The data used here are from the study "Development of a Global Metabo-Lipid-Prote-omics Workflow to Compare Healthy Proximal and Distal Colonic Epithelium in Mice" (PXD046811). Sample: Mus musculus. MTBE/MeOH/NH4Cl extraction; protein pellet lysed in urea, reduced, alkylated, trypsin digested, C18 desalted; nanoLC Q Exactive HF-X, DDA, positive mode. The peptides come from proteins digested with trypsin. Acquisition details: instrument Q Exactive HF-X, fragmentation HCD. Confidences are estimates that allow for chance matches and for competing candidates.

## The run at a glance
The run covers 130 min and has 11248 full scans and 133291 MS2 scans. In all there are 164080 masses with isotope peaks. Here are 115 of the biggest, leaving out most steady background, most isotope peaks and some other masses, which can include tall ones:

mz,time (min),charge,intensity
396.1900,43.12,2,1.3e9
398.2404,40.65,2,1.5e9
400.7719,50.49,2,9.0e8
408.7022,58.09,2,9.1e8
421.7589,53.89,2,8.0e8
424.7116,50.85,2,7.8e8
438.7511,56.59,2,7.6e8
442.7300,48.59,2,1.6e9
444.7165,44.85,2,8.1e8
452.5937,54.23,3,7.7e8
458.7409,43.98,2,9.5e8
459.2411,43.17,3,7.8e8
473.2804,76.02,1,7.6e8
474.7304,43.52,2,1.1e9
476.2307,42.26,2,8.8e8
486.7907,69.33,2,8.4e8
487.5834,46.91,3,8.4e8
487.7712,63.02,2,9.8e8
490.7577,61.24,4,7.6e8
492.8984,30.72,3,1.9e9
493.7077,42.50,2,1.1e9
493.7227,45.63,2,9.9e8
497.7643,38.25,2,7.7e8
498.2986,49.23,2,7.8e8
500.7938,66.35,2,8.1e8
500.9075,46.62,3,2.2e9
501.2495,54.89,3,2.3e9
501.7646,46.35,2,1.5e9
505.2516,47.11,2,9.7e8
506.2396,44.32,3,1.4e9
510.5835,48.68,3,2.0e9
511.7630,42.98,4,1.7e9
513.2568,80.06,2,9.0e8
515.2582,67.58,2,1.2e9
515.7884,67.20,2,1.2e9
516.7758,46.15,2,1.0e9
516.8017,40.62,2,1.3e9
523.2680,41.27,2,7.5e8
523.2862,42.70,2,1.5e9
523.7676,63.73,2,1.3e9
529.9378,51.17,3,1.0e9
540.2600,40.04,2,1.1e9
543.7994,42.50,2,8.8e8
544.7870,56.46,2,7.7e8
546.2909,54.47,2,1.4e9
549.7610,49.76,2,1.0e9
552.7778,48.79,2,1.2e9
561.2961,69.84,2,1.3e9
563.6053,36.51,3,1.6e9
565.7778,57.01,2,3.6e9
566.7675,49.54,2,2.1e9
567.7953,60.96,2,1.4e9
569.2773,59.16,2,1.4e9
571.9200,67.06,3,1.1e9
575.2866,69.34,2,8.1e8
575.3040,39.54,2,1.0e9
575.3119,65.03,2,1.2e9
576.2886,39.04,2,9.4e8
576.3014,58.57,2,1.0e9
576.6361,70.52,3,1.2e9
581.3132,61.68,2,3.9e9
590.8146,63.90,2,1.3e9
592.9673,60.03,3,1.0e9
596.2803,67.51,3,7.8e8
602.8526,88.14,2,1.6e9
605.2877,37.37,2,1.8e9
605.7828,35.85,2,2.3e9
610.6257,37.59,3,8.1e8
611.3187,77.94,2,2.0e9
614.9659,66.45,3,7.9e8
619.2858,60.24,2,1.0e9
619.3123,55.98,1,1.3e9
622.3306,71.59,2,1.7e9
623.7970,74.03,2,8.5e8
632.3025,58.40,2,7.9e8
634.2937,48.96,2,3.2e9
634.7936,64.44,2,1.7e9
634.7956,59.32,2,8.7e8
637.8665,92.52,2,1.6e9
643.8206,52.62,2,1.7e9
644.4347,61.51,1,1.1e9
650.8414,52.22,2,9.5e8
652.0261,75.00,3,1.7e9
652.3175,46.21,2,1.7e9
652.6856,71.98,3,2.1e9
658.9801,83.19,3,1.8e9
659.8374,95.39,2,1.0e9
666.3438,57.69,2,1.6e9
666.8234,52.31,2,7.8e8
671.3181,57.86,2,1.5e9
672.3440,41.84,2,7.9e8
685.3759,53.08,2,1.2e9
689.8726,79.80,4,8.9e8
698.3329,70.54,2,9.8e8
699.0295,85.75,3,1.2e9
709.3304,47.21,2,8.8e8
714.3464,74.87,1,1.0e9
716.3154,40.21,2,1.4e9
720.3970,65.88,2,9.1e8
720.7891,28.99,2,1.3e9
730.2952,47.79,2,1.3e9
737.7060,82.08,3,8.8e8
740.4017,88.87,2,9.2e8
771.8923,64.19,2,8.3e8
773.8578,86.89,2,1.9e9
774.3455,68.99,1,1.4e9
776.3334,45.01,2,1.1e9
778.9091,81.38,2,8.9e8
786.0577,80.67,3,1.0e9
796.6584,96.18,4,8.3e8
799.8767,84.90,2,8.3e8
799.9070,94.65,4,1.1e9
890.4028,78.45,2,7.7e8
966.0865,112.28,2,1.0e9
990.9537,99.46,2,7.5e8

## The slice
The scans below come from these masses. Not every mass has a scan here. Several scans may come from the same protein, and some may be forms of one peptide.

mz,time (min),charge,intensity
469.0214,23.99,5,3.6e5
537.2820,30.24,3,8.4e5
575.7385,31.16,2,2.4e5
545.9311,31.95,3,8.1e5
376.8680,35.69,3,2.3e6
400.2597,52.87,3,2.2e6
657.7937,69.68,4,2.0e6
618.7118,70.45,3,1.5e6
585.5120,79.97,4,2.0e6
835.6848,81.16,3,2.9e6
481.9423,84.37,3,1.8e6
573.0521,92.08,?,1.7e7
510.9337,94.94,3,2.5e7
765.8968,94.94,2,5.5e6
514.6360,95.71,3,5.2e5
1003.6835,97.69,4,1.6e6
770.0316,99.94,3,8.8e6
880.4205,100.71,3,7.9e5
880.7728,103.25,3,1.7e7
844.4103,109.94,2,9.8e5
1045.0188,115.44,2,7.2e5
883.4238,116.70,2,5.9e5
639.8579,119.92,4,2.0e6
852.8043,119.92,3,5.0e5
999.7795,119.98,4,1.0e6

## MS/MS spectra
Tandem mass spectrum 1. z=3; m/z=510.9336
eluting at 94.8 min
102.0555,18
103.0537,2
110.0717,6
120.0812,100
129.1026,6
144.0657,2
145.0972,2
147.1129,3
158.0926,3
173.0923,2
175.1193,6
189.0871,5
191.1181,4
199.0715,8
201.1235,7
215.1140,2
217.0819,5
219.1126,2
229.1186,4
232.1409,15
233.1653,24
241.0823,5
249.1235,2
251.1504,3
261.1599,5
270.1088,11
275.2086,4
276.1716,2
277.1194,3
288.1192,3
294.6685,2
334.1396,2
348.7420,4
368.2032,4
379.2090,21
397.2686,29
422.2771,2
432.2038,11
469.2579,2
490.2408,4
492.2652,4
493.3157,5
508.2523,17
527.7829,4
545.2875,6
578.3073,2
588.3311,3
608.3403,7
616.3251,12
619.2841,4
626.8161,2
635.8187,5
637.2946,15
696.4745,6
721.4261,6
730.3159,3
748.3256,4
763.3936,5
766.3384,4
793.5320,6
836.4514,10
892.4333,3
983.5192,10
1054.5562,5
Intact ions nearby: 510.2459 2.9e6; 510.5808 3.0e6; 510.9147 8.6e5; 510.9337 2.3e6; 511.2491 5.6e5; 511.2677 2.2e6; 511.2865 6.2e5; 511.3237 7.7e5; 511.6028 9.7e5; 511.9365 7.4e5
What each peak is: 147.1129 [y1 +K], 275.2086 [y2 +K], 422.2771 [y3 +F], 493.3157 [y4 +A], 608.3403 [y5 +D], 721.4261 [y6 +L], 836.4514 [y7 +D], 983.5192 [y8 +F], 492.2652 [y8++], 1054.5562 [y9 +A], 527.7829 [y9++], 578.3073 [y10++ +T], 635.8187 [y11++ +D], 261.1599 [b2 +FL], 129.1026 [y1-H2O], 626.8161 [y11-H2O++], 233.1653 [a2], 145.0972 [internal-TA-CO], 173.0923 [internal-TA], 189.0871 [internal-DT-CO], 191.1181 [internal-AF-CO], 199.0715 [internal-DT-H2O], 201.1235 [internal-LD-CO], 217.0819 [internal-DT], 219.1126 [internal-AF], 229.1186 [internal-LD], 270.1088 [internal-DTA-H2O], 276.1716 [internal-FK], 288.1192 [internal-DTA], 334.1396 [internal-AFD], 120.0812 [imm(F)]
Proposed sequence: FLDTAFDLDAFKK (prob. 0.99)
From: 2-oxoglutarate dehydrogenase complex component E1 (Ogdh, Q60597)
Probable co-eluting peptide: FFHLAFEEEFGR [z=3] - 175.1193 [y1], 232.1409 [y2], 379.2090 [y3], 432.2038 [b3], 508.2523 [y4], 545.2875 [b4], 616.3251 [b5], 637.2946 [y5], 763.3936 [b6], 766.3384 [y6], 892.4333 [b7]

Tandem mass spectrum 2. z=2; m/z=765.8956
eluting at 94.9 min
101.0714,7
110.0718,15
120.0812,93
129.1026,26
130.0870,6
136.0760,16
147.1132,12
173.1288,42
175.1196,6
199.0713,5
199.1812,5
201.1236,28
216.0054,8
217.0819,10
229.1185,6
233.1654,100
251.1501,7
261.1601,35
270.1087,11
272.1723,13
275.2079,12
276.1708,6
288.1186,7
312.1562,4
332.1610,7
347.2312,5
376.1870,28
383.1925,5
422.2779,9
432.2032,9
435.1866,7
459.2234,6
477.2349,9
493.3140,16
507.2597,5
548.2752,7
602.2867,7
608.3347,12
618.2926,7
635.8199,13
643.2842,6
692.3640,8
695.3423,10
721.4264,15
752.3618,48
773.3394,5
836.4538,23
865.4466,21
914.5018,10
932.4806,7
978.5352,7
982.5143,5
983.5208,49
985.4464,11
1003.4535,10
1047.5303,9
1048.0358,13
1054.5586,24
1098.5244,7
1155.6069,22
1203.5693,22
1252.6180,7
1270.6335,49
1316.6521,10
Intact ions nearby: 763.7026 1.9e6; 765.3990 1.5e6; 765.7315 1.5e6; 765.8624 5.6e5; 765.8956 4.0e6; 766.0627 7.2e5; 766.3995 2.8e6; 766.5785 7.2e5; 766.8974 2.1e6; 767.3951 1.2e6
Same neutral mass as scan 1, at another charge and at about the same time. Recurring here: that scan's y2, y3, y4, y6, y7, y8, y9 and y11++.
What each peak is: 147.1132 [y1 +K], 275.2079 [y2 +K], 422.2779 [y3 +F], 493.3140 [y4 +A], 721.4264 [y6 +LD], 836.4538 [y7 +D], 983.5208 [y8 +F], 1054.5586 [y9 +A], 1155.6069 [y10 +T], 1270.6335 [y11 +D], 635.8199 [y11++], 692.3640 [y12++ +L], 261.1601 [b2 +FL], 376.1870 [b3 +D], 477.2349 [b4 +T], 548.2752 [b5 +A], 695.3423 [b6 +F], 129.1026 [y1-H2O], 130.0870 [y1-NH3], 1252.6180 [y11-H2O], 459.2234 [b4-H2O], 233.1654 [a2], 199.0713 [internal-DT-H2O], 201.1236 [internal-LD-CO], 217.0819 [internal-DT], 229.1185 [internal-LD], 270.1087 [internal-DTA-H2O], 276.1708 [internal-FK], 288.1186 [internal-DTA], 435.1866 [internal-DTAF], 120.0812 [imm(F)]
Proposed sequence: FLDTAFDLDAFKK (prob. 0.99)
From: 2-oxoglutarate dehydrogenase complex component E1 (Ogdh, Q60597)

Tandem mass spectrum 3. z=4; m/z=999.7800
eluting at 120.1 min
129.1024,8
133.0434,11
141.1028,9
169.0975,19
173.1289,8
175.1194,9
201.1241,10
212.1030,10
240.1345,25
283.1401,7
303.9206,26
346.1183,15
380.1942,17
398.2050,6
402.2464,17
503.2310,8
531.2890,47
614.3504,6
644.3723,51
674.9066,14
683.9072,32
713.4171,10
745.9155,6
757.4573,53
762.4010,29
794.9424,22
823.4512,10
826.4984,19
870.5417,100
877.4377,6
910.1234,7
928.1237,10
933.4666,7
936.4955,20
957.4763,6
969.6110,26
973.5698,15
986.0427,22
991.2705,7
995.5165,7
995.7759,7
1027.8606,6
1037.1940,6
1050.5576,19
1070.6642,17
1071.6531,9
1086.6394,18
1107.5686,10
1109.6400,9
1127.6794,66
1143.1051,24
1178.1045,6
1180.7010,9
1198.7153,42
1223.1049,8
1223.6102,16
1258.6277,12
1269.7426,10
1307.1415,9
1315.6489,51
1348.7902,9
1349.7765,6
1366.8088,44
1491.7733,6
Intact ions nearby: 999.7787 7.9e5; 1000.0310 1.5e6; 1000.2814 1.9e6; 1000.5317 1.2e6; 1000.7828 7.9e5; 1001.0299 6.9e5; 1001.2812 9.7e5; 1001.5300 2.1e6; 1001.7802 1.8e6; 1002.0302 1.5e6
What each peak is: 175.1194 [y1 +R], 402.2464 [y3 +NL], 531.2890 [y4 +E], 644.3723 [y5 +L], 757.4573 [y6 +L], 870.5417 [y7 +I], 969.6110 [y8 +V], 1070.6642 [y9 +T], 1127.6794 [y10 +G], 1198.7153 [y11 +A], 1269.7426 [y12 +A], 1366.8088 [y13 +P], 683.9072 [y13++], 201.1241 [b2 +SL], 614.3504 [b6], 713.4171 [b7 +V], 826.4984 [b8 +L], 973.5698 [b9 +F], 794.9424 [b14++], 823.4512 [b15++ +G], 936.4955 [b17++ +PE], 986.0427 [b18++ +V], 1050.5576 [b19++ +E], 1107.5686 [b20++ +N], 1143.1051 [b21++ +A], 762.4010 [b21+++], 1223.1049 [b22++ +C(cam)], 1258.6277 [b23++ +A], 1315.6489 [b24++ +N], 877.4377 [b24+++], 933.4666 [b26+++ +PA], 1180.7010 [y11-H2O], 1348.7902 [y13-H2O], 1349.7765 [y13-NH3], 674.9066 [y13-H2O++], 1307.1415 [b24-NH3++], 173.1289 [a2], 995.5165 [prec-NH3++++], 141.1028 [internal-PA-CO], 169.0975 [internal-PA], 212.1030 [internal-NP], 240.1345 [internal-PAA], 283.1401 [internal-ANP], 346.1183 [internal-NAC(cam)], 398.2050 [internal-PAAGT], 503.2310 [internal-KDC(cam)V], 133.0434 [imm(C(cam))], 995.7759 [prec-NH3++++ isotope], 1223.6102 [b22++ isotope]
Proposed sequence: SLLGKDVLFLKDC(cam)VGPEVENAC(cam)ANPAAGTVILLENLR (prob. 0.99)
From: Phosphoglycerate kinase 1 (Pgk1, P09411)

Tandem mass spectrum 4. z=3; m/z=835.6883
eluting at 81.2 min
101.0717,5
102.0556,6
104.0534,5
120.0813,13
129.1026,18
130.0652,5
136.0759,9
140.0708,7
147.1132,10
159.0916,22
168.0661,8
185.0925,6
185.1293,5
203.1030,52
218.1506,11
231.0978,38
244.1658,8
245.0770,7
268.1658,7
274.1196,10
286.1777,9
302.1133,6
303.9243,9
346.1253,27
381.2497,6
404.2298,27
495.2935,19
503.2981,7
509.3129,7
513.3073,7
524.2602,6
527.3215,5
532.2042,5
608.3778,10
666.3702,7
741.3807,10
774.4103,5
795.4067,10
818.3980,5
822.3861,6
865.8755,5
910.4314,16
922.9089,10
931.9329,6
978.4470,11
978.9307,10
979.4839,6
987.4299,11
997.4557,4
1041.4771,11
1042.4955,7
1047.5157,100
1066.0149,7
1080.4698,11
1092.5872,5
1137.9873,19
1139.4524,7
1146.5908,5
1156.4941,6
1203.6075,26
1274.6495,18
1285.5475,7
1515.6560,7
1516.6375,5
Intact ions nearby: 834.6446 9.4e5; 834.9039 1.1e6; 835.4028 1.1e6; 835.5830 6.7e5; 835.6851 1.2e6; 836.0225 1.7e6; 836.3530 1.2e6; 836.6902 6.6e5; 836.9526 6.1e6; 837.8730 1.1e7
What each peak is: 147.1132 [y1 +K], 218.1506 [y2 +A], 404.2298 [y3 +W], 503.2981 [y4 +V], 666.3702 [y5 +Y], 795.4067 [y6 +E], 910.4314 [y7 +D], 1041.4771 [y8 +M], 1156.4941 [y9 +D], 1285.5475 [y10 +E], 1515.6560 [y12 +TE], 865.8755 [y14++ +SK], 922.9089 [y15++ +N], 987.4299 [y16++ +E], 1080.4698 [y17++ +W], 1137.9873 [y18++ +D], 231.0978 [b2 +TE], 346.1253 [b3 +D], 532.2042 [b4 +W], 129.1026 [y1-H2O], 203.1030 [a2], 245.0770 [internal-ED], 274.1196 [internal-DW-CO], 302.1133 [internal-DW], 102.0556 [imm(E)], 104.0534 [imm(M)], 136.0759 [imm(Y)], 159.0916 [imm(W)]
Proposed sequence: TEDWENSKTEEDMDEYVWAK (prob. 0.99)
From: Small ribosomal subunit protein mS35 (Mrps35, Q8BJZ4)

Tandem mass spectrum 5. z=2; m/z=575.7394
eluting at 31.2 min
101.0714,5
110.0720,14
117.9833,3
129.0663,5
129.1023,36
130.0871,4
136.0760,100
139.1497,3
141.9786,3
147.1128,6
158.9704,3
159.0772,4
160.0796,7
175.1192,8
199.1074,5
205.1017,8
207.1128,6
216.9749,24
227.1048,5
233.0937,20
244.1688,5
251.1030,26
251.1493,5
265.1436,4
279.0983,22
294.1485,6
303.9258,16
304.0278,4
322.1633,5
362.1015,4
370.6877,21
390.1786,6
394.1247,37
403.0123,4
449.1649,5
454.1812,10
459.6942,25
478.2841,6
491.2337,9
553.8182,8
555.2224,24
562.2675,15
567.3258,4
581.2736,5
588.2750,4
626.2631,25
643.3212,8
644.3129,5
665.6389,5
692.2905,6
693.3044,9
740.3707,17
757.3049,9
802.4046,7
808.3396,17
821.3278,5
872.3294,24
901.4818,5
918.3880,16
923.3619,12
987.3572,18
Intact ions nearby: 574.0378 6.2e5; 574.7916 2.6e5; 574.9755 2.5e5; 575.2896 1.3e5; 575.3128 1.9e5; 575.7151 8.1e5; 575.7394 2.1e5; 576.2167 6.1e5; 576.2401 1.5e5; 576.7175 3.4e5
What each peak is: 175.1192 [y1 +R], 692.2905 [y6], 821.3278 [y7 +E], 918.3880 [y8 +P], 459.6942 [y8++], 233.0937 [b2 +MT], 205.1017 [a2]
Proposed sequence: MTPEDASEDR (prob. 0.90)
From: Processing of 1, ribonuclease P/MRP family, (S. cerevisiae) (Pop1, Q8K205)
Probable co-eluting peptide: YDDMATC(cam)M(ox)K [z=2] - 147.1128 [y1], 279.0983 [b2], 294.1485 [y2], 394.1247 [b3], 454.1812 [y3], 626.2631 [y5], 757.3049 [y6], 872.3294 [y7], 987.3572 [y8]

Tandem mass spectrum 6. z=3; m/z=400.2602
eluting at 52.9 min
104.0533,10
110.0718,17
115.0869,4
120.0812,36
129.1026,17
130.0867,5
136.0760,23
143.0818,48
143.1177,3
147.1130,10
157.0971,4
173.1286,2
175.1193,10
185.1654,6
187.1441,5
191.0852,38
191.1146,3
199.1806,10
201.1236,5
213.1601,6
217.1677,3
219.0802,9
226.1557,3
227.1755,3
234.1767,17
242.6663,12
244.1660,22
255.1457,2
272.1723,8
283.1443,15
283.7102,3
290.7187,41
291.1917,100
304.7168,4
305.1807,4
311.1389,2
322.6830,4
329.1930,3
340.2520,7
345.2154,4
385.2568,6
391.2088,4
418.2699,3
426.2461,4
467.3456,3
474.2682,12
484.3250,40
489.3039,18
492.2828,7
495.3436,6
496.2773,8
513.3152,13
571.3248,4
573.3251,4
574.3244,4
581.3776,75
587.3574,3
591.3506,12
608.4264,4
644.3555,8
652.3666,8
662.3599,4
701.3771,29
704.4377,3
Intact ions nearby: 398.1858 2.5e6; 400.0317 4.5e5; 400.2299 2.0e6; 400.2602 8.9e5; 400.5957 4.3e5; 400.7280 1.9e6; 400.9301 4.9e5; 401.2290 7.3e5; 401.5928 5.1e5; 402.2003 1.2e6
What each peak is: 147.1130 [y1 +K], 244.1660 [y2 +P], 345.2154 [y3 +T], 492.2828 [y4 +F], 591.3506 [y5 +V], 704.4377 [y6 +I], 495.3436 [b4], 608.4264 [b5 +I], 304.7168 [b5++], 129.1026 [y1-H2O], 130.0867 [y1-NH3], 226.1557 [y2-H2O], 474.2682 [y4-H2O], 574.3244 [y5-NH3], 467.3456 [a4], 120.0812 [imm(F)]
Proposed sequence: RKPLIVFTPK (prob. 0.95)
From: 2-oxoglutarate dehydrogenase complex component E1 (Ogdh, Q60597)

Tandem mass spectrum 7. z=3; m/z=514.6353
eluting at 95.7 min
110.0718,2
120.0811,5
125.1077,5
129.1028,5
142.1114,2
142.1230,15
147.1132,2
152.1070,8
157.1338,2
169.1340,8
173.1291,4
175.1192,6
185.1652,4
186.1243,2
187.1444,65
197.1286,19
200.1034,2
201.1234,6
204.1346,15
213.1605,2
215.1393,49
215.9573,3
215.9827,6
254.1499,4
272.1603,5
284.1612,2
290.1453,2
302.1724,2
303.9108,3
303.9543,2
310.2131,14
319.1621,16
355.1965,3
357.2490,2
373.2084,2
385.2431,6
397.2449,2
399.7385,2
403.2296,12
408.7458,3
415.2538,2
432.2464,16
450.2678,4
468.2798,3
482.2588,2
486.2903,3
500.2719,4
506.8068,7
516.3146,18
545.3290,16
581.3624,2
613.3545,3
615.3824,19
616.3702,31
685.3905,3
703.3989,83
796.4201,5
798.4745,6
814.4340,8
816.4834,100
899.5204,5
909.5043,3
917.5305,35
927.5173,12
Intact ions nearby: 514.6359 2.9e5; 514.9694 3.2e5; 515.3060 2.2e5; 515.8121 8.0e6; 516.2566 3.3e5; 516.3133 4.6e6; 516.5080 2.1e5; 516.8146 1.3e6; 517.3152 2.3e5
What each peak is: 175.1192 [y1 +R], 290.1453 [y2 +D], 403.2296 [y3 +L], 516.3146 [y4 +L], 615.3824 [y5 +V], 814.4340 [b8], 927.5173 [b9 +I], 613.3545 [y11-NH3++], 796.4201 [b8-H2O], 909.5043 [b9-H2O], 272.1603 [a3], 899.5204 [a9]
Proposed sequence: EGLKVTDAIVLLDR (prob. 0.90)
From: Uridine 5'-monophosphate synthase (Umps, P13439)

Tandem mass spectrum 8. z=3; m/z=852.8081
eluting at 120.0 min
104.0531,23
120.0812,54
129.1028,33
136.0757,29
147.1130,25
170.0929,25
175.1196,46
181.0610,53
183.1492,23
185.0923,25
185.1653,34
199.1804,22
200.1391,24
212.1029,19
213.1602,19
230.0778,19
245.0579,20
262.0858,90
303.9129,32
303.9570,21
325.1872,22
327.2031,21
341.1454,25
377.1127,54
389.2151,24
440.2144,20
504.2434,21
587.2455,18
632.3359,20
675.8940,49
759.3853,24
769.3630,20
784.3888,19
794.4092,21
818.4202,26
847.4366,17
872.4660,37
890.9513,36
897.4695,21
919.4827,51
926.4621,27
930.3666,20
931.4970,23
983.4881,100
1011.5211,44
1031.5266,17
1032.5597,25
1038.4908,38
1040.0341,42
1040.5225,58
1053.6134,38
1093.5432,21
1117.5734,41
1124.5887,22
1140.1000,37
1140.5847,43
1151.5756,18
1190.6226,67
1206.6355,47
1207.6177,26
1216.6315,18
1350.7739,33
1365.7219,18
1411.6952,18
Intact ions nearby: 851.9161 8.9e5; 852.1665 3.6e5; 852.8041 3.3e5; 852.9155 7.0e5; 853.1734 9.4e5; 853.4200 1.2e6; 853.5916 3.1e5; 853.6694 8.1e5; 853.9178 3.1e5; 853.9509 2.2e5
What each peak is: 147.1130 [y1 +K], 1053.6134 [y9], 1350.7739 [y12 +PSI], 675.8940 [y12++], 325.1872 [b4], 1093.5432 [b12], 1206.6355 [b13 +I], 129.1028 [y1-H2O], 1140.1000 [b23-H2O++], 104.0531 [imm(M)]
Proposed sequence: AGPVLSVSHGMGIPSIGIMLHELIK (prob. 0.60)
From: Uridine phosphorylase 1 (Upp1, P52624), if the peptide is right
Probable co-eluting peptide: NM(ox)DPLNDNVTSLLNASSDKFVADLWKDVDR [z=4] - 175.1196 [y1], 262.0858 [b2], 377.1127 [b3], 389.2151 [y3], 504.2434 [y4], 587.2455 [b5], 632.3359 [y5], 818.4202 [y6], 930.3666 [b8], 931.4970 [y7], 1216.6315 [y10]

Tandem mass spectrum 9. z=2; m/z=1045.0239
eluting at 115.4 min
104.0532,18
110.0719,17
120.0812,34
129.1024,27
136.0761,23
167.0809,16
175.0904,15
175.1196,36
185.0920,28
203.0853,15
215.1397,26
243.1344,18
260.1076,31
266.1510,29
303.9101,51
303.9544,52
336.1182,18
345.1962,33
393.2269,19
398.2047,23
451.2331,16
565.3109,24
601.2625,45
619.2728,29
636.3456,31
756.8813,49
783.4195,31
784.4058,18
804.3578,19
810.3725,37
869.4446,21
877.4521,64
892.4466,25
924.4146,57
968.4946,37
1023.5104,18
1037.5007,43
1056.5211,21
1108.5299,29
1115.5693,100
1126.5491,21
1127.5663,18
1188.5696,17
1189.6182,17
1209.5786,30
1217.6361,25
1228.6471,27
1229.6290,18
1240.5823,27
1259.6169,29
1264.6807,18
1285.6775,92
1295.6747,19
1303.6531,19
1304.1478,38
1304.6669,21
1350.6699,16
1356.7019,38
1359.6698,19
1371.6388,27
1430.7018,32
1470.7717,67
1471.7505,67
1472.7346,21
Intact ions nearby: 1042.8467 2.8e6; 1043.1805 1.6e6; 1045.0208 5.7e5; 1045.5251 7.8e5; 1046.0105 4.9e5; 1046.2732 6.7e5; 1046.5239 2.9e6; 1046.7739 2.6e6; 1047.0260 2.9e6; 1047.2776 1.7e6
What each peak is: 175.1196 [y1 +R], 393.2269 [y3 +AF], 565.3109 [y5 +TA], 636.3456 [y6 +A], 783.4195 [y7 +F], 968.4946 [y9 +NA], 1115.5693 [y10 +F], 1228.6471 [y11 +I], 1285.6775 [y12 +G], 1356.7019 [y13 +A], 1470.7717 [y14 +N], 877.4521 [y17++ +PSV], 336.1182 [b3 +GYD], 619.2728 [b6 +PSV], 804.3578 [b8 +NA], 203.0853 [b2-H2O], 601.2625 [b6-H2O], 398.2047 [internal-PSVN], 120.0812 [imm(F)], 136.0761 [imm(Y)]
Proposed sequence: GYDPSVNAGIFNAFATAAFR (prob. 0.90)
From: Peroxidasin homolog (Pxdn, Q3UQ28)

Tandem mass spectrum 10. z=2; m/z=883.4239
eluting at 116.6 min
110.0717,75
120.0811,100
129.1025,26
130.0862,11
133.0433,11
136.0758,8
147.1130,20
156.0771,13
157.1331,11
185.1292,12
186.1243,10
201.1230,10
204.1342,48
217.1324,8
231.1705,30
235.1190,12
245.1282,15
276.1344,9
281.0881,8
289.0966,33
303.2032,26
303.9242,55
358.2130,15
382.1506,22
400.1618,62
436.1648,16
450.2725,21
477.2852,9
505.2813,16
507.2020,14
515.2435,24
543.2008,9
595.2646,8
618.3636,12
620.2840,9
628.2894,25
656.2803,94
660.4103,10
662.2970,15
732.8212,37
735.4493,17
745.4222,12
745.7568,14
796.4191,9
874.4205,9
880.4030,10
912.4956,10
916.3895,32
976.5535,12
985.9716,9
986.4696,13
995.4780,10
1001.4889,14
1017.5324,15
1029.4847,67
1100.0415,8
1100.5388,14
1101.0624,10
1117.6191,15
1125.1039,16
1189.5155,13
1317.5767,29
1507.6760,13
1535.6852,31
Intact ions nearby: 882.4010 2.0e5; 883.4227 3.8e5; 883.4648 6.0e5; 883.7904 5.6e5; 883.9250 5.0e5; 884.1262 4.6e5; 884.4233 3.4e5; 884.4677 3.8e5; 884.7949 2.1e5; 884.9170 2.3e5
What each peak is: 231.1705 [y2 +IV], 543.2008 [b4], 656.2803 [b5 +L], 916.3895 [b7 +PY], 1029.4847 [b8 +I], 515.2435 [b8++], 1189.5155 [b9 +C(cam)], 595.2646 [b9++], 1317.5767 [b10 +Q], 732.8212 [b11++ +F], 1535.6852 [b12 +A], 133.0433 [a1], 628.2894 [a5], 1001.4889 [a8], 1507.6760 [a12], 874.4205 [prec-H2O++], 436.1648 [internal-C(cam)QF], 507.2020 [internal-C(cam)QFA], 662.2970 [internal-PYIC(cam)Q], 120.0811 [imm(F)], 136.0758 [imm(Y)]
Proposed sequence: C(cam)RDQ(-nh3)LPYIC(cam)QFAIV (prob. 0.70)
From: Tetranectin (Clec3b, P43025), if the peptide is right

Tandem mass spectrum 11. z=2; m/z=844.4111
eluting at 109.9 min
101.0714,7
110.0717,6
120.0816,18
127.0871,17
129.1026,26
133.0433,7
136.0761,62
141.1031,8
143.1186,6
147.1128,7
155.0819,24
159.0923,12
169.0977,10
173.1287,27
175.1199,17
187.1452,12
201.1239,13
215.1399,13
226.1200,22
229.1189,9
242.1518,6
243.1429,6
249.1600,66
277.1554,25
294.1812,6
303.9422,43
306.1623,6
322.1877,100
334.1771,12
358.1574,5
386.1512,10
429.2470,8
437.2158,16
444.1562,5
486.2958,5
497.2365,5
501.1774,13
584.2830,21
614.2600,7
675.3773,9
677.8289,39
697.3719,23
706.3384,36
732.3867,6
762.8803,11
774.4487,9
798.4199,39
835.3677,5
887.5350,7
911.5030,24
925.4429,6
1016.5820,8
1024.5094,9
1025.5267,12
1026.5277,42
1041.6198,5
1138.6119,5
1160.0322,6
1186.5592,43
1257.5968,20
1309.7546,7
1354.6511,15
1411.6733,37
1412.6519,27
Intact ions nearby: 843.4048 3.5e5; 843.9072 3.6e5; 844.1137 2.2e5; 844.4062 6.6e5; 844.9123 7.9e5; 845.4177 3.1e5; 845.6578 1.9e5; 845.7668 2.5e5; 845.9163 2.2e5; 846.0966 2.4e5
What each peak is: 175.1199 [y1 +R], 322.1877 [y2 +F], 437.2158 [y3 +D], 584.2830 [y4 +F], 697.3719 [y5 +L], 798.4199 [y6 +T], 911.5030 [y7 +L], 1026.5277 [y8 +D], 1186.5592 [y9 +C(cam)], 1257.5968 [y10 +A], 1354.6511 [y11 +P], 677.8289 [y11++], 1411.6733 [y12 +G], 706.3384 [y12++], 762.8803 [y13++ +L], 277.1554 [b2 +YL], 334.1771 [b3 +G], 249.1600 [a2], 127.0871 [internal-GP-CO], 141.1031 [internal-PA-CO], 155.0819 [internal-GP], 169.0977 [internal-PA], 187.1452 [internal-LT-CO], 201.1239 [internal-DL-CO], 215.1399 [internal-LT], 226.1200 [internal-GPA], 229.1189 [internal-DL], 386.1512 [internal-GPAC(cam)], 444.1562 [internal-PAC(cam)D], 120.0816 [imm(F)], 133.0433 [imm(C(cam))], 136.0761 [imm(Y)]
Proposed sequence: YLGPAC(cam)DLTLFDFR (prob. 0.99)
From: Methyl-CpG-binding domain protein 1 (Mbd1, Q9Z2E2)

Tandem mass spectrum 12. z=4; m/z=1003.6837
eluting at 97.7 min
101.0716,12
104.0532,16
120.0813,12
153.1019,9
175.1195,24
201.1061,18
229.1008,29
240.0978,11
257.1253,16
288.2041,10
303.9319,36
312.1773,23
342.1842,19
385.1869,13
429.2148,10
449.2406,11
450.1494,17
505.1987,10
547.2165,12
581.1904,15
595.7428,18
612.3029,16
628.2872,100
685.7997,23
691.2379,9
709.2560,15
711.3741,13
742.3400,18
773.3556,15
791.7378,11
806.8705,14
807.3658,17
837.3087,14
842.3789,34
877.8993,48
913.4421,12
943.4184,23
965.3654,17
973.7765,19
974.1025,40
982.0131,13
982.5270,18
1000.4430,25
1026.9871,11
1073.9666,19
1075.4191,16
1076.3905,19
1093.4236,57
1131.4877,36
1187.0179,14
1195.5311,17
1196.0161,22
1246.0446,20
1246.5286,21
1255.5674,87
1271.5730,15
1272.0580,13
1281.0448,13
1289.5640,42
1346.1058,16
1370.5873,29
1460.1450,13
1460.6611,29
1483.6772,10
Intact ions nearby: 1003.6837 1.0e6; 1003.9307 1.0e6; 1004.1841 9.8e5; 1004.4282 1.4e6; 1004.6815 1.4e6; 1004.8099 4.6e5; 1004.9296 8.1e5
What each peak is: 175.1195 [y1 +R], 312.1773 [y2 +H], 449.2406 [y3 +H], 612.3029 [y4 +Y], 711.3741 [y5 +V], 913.4421 [y7 +SD], 1255.5674 [y10 +PMN], 628.2872 [y10++], 1370.5873 [y11 +D], 685.7997 [y11++], 1483.6772 [y12 +I], 742.3400 [y12++], 806.8705 [y13++ +E], 842.3789 [y14++ +A], 877.8993 [y15++ +A], 943.4184 [y16++ +M], 1000.4430 [y17++ +N], 1073.9666 [y18++ +F], 1131.4877 [y19++ +D], 1195.5311 [y20++ +Q], 1246.0446 [y21++ +T], 1289.5640 [y22++ +S], 1346.1058 [y23++ +L], 1460.1450 [y25++ +PM], 973.7765 [y25+++], 450.1494 [b4], 581.1904 [b5 +M], 709.2560 [b6 +Q], 837.3087 [b7 +Q], 965.3654 [b8 +Q], 1093.4236 [b9 +Q], 1187.0179 [y20-NH3++], 1281.0448 [y22-NH3++], 691.2379 [b6-H2O], 1075.4191 [b9-H2O], 1076.3905 [b9-NH3], 201.1061 [internal-PM-CO], 229.1008 [internal-PM], 257.1253 [internal-QQ], 342.1842 [internal-PML], 385.1869 [internal-QQQ], 429.2148 [internal-PMLS], 101.0716 [imm(Q)], 104.0532 [imm(M)], 120.0813 [imm(F)], 807.3658 [y13++ isotope], 974.1025 [y25+++ isotope]
Proposed sequence: GTMC(cam)MQQQQPMLSTQDFNMAAEIDPMNSDVYHHR (prob. 0.99)
From: Mitochondrial import receptor subunit TOM70 (Tomm70, Q9CZW5)

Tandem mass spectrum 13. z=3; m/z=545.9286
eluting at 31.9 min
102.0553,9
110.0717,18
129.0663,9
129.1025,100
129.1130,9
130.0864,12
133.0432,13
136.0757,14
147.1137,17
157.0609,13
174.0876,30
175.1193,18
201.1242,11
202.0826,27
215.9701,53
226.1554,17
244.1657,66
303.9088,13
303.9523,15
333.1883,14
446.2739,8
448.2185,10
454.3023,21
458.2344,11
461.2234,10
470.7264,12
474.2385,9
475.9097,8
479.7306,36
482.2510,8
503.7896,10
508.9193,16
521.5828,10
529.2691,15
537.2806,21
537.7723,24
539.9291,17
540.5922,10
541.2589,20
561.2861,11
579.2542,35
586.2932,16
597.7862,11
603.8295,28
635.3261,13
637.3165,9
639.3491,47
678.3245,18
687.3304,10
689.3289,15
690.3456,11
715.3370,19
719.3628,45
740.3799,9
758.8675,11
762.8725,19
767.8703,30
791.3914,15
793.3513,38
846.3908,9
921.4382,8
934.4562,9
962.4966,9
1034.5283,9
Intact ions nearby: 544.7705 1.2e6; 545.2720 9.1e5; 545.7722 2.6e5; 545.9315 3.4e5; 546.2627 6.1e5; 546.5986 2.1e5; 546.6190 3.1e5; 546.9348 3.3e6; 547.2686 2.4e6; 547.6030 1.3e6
What each peak is: nothing assigned
Proposed sequence: not identified

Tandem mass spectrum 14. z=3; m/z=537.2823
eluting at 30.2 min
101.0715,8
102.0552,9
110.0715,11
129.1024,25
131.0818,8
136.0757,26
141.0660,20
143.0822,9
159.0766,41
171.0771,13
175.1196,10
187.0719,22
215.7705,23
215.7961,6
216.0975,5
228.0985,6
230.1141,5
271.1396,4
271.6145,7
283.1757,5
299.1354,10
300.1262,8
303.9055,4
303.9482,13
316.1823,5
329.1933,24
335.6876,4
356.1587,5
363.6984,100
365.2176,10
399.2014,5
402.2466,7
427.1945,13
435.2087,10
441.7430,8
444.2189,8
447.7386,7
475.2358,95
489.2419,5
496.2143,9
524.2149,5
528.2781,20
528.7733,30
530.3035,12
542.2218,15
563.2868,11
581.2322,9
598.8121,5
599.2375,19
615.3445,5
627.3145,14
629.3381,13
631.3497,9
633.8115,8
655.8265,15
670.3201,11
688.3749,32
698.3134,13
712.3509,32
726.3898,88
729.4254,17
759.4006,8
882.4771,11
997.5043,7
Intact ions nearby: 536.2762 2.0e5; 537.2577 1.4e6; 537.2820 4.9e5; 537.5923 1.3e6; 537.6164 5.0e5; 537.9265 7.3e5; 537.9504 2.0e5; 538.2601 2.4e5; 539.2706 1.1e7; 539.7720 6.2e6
What each peak is: 175.1196 [y1 +R], 402.2466 [y3 +NI], 530.3035 [y4 +Q], 631.3497 [y5 +T], 316.1823 [y5++], 688.3749 [y6 +G], 129.1024 [b2++ +KK], 615.3445 [b6], 759.4006 [b8 +SG], 335.6876 [y6-H2O++], 489.2419 [y9-H2O++], 101.0715 [imm(Q)], 136.0757 [imm(Y)]
Proposed sequence: KKDTAASGYGTQNIR (prob. 0.90)
From: Nitric oxide synthase-interacting protein (Nosip, Q9D6T0)

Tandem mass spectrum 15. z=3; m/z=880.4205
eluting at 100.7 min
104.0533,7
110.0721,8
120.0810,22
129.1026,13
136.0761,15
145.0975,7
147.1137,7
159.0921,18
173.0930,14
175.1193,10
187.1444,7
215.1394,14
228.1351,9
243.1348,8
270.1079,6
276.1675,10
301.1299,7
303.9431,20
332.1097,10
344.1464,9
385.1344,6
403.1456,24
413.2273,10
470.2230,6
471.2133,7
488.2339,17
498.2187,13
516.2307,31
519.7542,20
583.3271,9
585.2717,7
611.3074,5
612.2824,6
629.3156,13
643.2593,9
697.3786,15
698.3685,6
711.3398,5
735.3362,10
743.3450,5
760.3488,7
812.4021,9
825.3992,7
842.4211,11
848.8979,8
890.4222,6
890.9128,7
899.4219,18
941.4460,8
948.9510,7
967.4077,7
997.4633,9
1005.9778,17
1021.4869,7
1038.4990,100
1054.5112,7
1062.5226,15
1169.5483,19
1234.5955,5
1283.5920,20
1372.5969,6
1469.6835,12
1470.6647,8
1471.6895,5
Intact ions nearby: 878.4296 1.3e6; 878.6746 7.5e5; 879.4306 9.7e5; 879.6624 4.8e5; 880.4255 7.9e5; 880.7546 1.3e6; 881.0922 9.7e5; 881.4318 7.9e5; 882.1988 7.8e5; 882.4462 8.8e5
What each peak is: 175.1193 [y1 +R], 276.1675 [y2 +T], 413.2273 [y3 +H], 583.3271 [y5 +GL], 697.3786 [y6 +N], 812.4021 [y7 +D], 941.4460 [y8 +E], 1038.4990 [y9 +P], 519.7542 [y9++], 1169.5483 [y10 +M], 585.2717 [y10++], 1283.5920 [y11 +N], 735.3362 [y12++ +W], 848.8979 [y15++ +GGL], 899.4219 [y16++ +T], 948.9510 [y17++ +V], 1005.9778 [y18++ +N], 1062.5226 [y19++ +I], 173.0930 [b2 +AT], 403.1456 [b4 +DD], 516.2307 [b5 +L], 629.3156 [b6 +I], 842.4211 [b8 +NV], 890.4222 [y16-H2O++], 890.9128 [y16-NH3++], 997.4633 [y18-NH3++], 270.1079 [b3-H2O], 385.1344 [b4-H2O], 498.2187 [b5-H2O], 611.3074 [b6-H2O], 825.3992 [b8-NH3], 145.0975 [a2], 488.2339 [a5], 228.1351 [internal-IN], 301.1299 [internal-WN], 332.1097 [internal-TDD], 344.1464 [internal-DDL], 104.0533 [imm(M)], 110.0721 [imm(H)], 159.0921 [imm(W)]
Proposed sequence: ATDDLINVTGGLWNMPEDNGLHTR (prob. 0.99)
From: Lariat debranching enzyme (Dbr1, Q923B1)

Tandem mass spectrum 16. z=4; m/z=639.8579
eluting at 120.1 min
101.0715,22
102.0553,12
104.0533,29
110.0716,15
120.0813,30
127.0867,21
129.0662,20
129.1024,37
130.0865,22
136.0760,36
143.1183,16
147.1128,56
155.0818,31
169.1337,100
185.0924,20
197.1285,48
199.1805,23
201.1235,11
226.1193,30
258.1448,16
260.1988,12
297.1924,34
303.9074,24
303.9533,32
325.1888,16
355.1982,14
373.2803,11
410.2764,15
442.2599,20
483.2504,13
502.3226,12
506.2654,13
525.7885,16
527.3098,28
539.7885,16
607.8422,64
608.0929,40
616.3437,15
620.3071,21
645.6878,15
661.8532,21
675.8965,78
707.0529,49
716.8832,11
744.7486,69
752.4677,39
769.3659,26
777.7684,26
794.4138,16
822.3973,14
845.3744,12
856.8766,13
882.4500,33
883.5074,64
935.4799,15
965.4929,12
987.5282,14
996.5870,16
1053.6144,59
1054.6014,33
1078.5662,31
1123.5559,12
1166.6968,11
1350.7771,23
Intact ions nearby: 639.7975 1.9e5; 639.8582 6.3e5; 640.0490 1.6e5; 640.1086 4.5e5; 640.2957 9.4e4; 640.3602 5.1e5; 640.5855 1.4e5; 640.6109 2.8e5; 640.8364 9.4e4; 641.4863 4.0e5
What each peak is: 147.1128 [y1 +K], 260.1988 [y2 +I], 373.2803 [y3 +L], 502.3226 [y4 +E], 752.4677 [y6 +LH], 883.5074 [y7 +M], 442.2599 [y7++], 996.5870 [y8 +I], 1053.6144 [y9 +G], 527.3098 [y9++], 1166.6968 [y10 +I], 1350.7771 [y12 +PS], 675.8965 [y12++], 707.0529 [y20+++], 744.7486 [y21+++ +L], 777.7684 [y22+++ +V], 607.8422 [y23++++ +P], 129.0662 [b2 +AG], 226.1193 [b3 +P], 325.1888 [b4 +V], 129.1024 [y1-H2O], 130.0865 [y1-NH3], 101.0715 [a2], 297.1924 [a4], 127.0867 [internal-GP-CO], 155.0818 [internal-GP], 169.1337 [internal-PV-CO], 185.0924 [internal-PS], 197.1285 [internal-PV], 201.1235 [internal-LS], 258.1448 [internal-SIG], 355.1982 [internal-GIPS], 102.0553 [imm(E)], 104.0533 [imm(M)], 110.0716 [imm(H)], 608.0929 [y23++++ isotope]
Proposed sequence: AGPVLSVSHGMGIPSIGIMLHELIK (prob. 0.99)
From: Uridine phosphorylase 1 (Upp1, P52624)

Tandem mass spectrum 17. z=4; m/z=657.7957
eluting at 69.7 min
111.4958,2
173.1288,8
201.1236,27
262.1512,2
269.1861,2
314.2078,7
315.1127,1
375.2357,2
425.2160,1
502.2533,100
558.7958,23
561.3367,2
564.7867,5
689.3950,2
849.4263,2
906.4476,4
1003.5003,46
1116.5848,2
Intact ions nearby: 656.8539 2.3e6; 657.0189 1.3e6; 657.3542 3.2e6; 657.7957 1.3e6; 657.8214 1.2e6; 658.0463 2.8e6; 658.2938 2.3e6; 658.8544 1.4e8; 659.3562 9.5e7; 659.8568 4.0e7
What each peak is: nothing assigned
Proposed sequence: ADEMYDKC(cam)IDLEPDNATTYVHK (prob. 0.60)
From: Mitochondrial import receptor subunit TOM70 (Tomm70, Q9CZW5), if the peptide is right

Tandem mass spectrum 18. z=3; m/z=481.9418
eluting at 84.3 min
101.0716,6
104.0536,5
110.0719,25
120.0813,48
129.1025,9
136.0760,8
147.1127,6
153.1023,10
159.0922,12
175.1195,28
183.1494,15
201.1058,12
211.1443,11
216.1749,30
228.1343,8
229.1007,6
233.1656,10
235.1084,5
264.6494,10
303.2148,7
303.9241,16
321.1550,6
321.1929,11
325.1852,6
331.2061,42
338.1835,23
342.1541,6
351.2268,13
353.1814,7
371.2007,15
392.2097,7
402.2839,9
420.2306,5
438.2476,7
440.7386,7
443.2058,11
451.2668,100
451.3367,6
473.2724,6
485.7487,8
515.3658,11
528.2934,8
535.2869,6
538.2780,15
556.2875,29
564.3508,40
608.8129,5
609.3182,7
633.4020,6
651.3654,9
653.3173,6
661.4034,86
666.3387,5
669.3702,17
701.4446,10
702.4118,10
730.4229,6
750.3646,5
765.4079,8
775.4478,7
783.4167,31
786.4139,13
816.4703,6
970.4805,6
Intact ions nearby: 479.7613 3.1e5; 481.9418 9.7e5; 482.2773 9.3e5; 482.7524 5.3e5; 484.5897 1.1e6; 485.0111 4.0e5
What each peak is: 175.1195 [y1 +R], 338.1835 [y2 +Y], 451.2668 [y3 +L], 564.3508 [y4 +L], 661.4034 [y5 +P], 331.2061 [y5++], 775.4478 [y6 +N], 342.1541 [b3 +FGH], 443.2058 [b4 +T], 556.2875 [b5 +L], 669.3702 [b6 +I], 783.4167 [b7 +N], 392.2097 [b7++], 440.7386 [b8++ +P], 321.1550 [y2-NH3], 538.2780 [b5-H2O], 651.3654 [b6-H2O], 765.4079 [b7-H2O], 528.2934 [a5], 183.1494 [internal-PL-CO], 211.1443 [internal-PL], 228.1343 [internal-IN], 325.1852 [internal-INP], 110.0719 [imm(H)], 120.0813 [imm(F)], 136.0760 [imm(Y)]
Proposed sequence: FGHTLINPLLYR (prob. 0.99)
From: Peroxidasin homolog (Pxdn, Q3UQ28)

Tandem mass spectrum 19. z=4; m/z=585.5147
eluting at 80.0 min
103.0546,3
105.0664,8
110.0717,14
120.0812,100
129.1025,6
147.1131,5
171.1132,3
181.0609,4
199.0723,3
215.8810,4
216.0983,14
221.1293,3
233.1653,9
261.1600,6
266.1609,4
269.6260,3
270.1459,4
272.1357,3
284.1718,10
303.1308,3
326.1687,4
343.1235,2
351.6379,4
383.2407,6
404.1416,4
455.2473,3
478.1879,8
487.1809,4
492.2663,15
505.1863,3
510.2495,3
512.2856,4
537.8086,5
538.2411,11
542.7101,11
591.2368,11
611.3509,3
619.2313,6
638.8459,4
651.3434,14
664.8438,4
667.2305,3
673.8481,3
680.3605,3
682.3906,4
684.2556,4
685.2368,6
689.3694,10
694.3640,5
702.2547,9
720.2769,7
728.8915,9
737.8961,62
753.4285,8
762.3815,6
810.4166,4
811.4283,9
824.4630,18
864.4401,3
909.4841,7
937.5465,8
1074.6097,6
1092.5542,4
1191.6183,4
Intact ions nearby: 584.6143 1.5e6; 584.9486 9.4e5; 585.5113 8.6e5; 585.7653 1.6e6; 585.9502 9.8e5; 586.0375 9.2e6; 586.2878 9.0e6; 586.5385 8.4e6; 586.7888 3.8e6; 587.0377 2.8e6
What each peak is: 147.1131 [y1 +K], 272.1357 [b2 +RN(deam)], 478.1879 [b8++], 542.7101 [b9++ +E], 591.2368 [b10++ +P], 129.1025 [y1-H2O], 762.3815 [y6-NH3], 110.0717 [imm(H)], 120.0812 [imm(F)]
Proposed sequence: RN(deam)GHNEMDEPMFTQPLMYK (prob. 0.65)
From: 2-oxoglutarate dehydrogenase complex component E1 (Ogdh, Q60597), if the peptide is right

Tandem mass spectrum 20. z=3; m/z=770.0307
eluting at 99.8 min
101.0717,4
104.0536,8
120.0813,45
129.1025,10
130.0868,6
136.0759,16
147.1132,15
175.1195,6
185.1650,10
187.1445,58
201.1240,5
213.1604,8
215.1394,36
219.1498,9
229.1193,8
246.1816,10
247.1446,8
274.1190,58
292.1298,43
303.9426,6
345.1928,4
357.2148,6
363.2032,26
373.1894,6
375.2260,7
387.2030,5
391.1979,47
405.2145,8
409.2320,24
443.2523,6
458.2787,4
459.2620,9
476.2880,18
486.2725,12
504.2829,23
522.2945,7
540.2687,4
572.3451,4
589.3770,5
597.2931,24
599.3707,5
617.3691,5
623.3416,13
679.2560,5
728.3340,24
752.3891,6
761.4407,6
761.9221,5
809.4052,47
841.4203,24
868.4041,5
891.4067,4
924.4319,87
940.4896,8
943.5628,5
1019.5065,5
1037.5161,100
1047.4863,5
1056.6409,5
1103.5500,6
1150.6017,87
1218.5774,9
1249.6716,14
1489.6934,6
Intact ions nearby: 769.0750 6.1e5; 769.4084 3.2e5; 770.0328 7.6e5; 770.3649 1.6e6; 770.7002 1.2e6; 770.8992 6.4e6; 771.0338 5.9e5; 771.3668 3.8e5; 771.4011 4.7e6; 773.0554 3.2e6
What each peak is: 175.1195 [y1 +R], 409.2320 [y3 +PH], 540.2687 [y4 +M], 597.2931 [y5 +G], 728.3340 [y6 +M], 841.4203 [y7 +I], 940.4896 [y8 +V], 1103.5500 [y9 +Y], 1218.5774 [y10 +D], 1489.6934 [y13 +N(deam)GV], 1047.4863 [y19++], 215.1394 [b2 +TI], 443.2523 [b4 +ID], 187.1445 [a2], 104.0536 [imm(M)], 136.0759 [imm(Y)]
Proposed sequence: TIIDMSSAN(deam)GVDYVIMGMPHR (prob. 0.95)
From: 2-oxoglutarate dehydrogenase complex component E1 (Ogdh, Q60597)

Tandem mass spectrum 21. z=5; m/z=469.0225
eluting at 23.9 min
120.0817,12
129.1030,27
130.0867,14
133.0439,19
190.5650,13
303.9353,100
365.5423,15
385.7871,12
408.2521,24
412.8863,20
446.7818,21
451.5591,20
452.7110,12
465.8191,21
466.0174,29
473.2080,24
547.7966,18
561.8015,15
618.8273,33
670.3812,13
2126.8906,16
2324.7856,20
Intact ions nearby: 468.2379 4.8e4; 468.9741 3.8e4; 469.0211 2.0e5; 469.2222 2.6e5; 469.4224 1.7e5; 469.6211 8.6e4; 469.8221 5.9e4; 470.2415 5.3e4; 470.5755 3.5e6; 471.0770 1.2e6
What each peak is: 473.2080 [y8++], 408.2521 [b7++], 561.8015 [b9++ +C(cam)F], 618.8273 [b10++ +N], 412.8863 [b10+++], 129.1030 [y1-H2O], 130.0867 [y1-NH3], 120.0817 [imm(F)], 133.0439 [imm(C(cam))]
Proposed sequence: AKRPKPHC(cam)FNC(cam)GSEEHQMK (prob. 0.60)
From: Zinc finger CCHC domain-containing protein 8 (Zcchc8, Q9CYA6), if the peptide is right

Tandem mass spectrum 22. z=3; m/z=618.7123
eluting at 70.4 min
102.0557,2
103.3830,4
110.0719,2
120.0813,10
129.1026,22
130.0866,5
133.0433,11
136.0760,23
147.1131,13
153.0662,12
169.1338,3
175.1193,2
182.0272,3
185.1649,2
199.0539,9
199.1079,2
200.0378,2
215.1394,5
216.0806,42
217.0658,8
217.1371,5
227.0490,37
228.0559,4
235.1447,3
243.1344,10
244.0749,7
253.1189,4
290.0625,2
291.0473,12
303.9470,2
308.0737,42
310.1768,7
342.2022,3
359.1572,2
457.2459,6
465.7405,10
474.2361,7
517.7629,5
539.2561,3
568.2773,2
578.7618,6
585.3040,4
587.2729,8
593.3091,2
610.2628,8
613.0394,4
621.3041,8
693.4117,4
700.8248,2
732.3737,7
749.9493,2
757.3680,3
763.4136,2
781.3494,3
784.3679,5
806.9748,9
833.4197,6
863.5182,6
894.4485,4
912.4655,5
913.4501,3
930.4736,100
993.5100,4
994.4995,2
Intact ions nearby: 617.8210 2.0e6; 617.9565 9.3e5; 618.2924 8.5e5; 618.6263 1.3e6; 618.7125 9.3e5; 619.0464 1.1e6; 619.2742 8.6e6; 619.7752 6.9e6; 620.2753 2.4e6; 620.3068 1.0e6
What each peak is: 147.1131 [y1 +K], 693.4117 [y13++], 749.9493 [y14++ +I], 806.9748 [y15++ +N], 863.5182 [y16++ +L], 129.1026 [y1-H2O], 130.0866 [y1-NH3], 613.0394 [prec-NH3+++]
Proposed sequence: KLNILTRPSGILVSNTK (prob. 0.90)
From: Zinc finger CCHC domain-containing protein 8 (Zcchc8, Q9CYA6)
Probable co-eluting peptide: C(cam)M(ox)PTFQFYK [z=2] - 308.0737 [b2], 310.1768 [y2], 457.2459 [y3], 585.3040 [y4], 732.3737 [y5], 833.4197 [y6], 930.4736 [y7]

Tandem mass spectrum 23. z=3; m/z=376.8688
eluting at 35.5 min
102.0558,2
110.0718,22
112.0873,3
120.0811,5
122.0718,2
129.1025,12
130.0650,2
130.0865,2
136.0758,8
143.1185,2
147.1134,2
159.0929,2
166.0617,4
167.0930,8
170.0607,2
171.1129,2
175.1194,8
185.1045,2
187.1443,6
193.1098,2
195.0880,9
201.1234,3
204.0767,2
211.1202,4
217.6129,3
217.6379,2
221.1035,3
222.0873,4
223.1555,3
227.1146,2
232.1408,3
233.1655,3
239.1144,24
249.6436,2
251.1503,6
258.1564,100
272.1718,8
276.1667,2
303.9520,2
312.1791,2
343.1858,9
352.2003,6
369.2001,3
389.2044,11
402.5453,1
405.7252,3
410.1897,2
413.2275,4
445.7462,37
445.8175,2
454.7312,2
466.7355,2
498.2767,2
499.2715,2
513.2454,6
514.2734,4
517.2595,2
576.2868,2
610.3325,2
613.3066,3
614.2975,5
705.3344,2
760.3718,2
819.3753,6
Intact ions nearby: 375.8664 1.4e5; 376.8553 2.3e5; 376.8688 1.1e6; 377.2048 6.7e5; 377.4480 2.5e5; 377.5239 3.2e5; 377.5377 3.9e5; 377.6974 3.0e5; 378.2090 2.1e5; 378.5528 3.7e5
What each peak is: 175.1194 [y1 +R], 272.1718 [y2 +P], 258.1564 [y4++ +SR], 389.2044 [y6++ +FD], 445.7462 [y7++ +L], 514.2734 [y8++ +H], 343.1858 [y8+++], 239.1144 [b2 +TH], 352.2003 [b3 +L], 499.2715 [b4 +F], 614.2975 [b5 +D], 498.2767 [y4-NH3], 249.6436 [y4-NH3++], 613.3066 [y5-NH3], 760.3718 [y6-NH3], 221.1035 [b2-H2O], 211.1202 [a2], 223.1555 [internal-HL-CO], 251.1503 [internal-HL], 513.2454 [internal-HLFD], 110.0718 [imm(H)], 112.0873 [imm(R-NH3)], 120.0811 [imm(F)]
Proposed sequence: THLFDSRPR (prob. 0.99)
From: Peroxidasin homolog (Pxdn, Q3UQ28)

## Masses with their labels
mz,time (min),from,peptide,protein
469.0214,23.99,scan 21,AKRPKPHC(cam)FNC(cam)GSEEHQMK (uncertain),"Zcchc8, if the peptide is right"
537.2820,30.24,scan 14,KKDTAASGYGTQNIR,Nosip
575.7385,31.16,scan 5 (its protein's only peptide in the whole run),MTPEDASEDR,Pop1 (rests on one peptide)
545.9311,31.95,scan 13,not assigned,-
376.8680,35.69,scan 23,THLFDSRPR,Pxdn
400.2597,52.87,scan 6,RKPLIVFTPK,Ogdh
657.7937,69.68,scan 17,ADEMYDKC(cam)IDLEPDNATTYVHK (uncertain),"Tomm70, if the peptide is right"
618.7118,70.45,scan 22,KLNILTRPSGILVSNTK,Zcchc8
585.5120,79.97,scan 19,RN(deam)GHNEMDEPMFTQPLMYK (uncertain),"Ogdh, if the peptide is right"
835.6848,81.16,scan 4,TEDWENSKTEEDMDEYVWAK,Mrps35
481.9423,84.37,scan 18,FGHTLINPLLYR,Pxdn
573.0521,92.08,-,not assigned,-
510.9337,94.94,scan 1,FLDTAFDLDAFKK,Ogdh
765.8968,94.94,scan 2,FLDTAFDLDAFKK,Ogdh
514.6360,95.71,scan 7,EGLKVTDAIVLLDR,Umps
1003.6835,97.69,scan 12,GTMC(cam)MQQQQPMLSTQDFNMAAEIDPMNSDVYHHR,Tomm70
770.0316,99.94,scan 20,TIIDMSSAN(deam)GVDYVIMGMPHR,Ogdh
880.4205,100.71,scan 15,ATDDLINVTGGLWNMPEDNGLHTR,Dbr1
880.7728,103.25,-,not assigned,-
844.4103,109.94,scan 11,YLGPAC(cam)DLTLFDFR,Mbd1
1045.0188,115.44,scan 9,GYDPSVNAGIFNAFATAAFR,Pxdn
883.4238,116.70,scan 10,C(cam)RDQ(-nh3)LPYIC(cam)QFAIV (uncertain),"Clec3b, if the peptide is right"
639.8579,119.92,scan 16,AGPVLSVSHGMGIPSIGIMLHELIK,Upp1
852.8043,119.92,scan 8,AGPVLSVSHGMGIPSIGIMLHELIK (uncertain),"Upp1, if the peptide is right"
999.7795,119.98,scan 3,SLLGKDVLFLKDC(cam)VGPEVENAC(cam)ANPAAGTVILLENLR,Pgk1

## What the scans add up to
- Scans 1, 2, 6 and 20: 3 peptides of 2-oxoglutarate dehydrogenase complex component E1 (Ogdh, Q60597). These scans cover residues 292-312, 851-860 and 1009-1021 of its 1023 residues. Scan 19 may belong here too.
- Scans 9, 18 and 23: 3 peptides of Peroxidasin homolog (Pxdn, Q3UQ28). These scans cover residues 641-649 and 1049-1080 of its 1475 residues.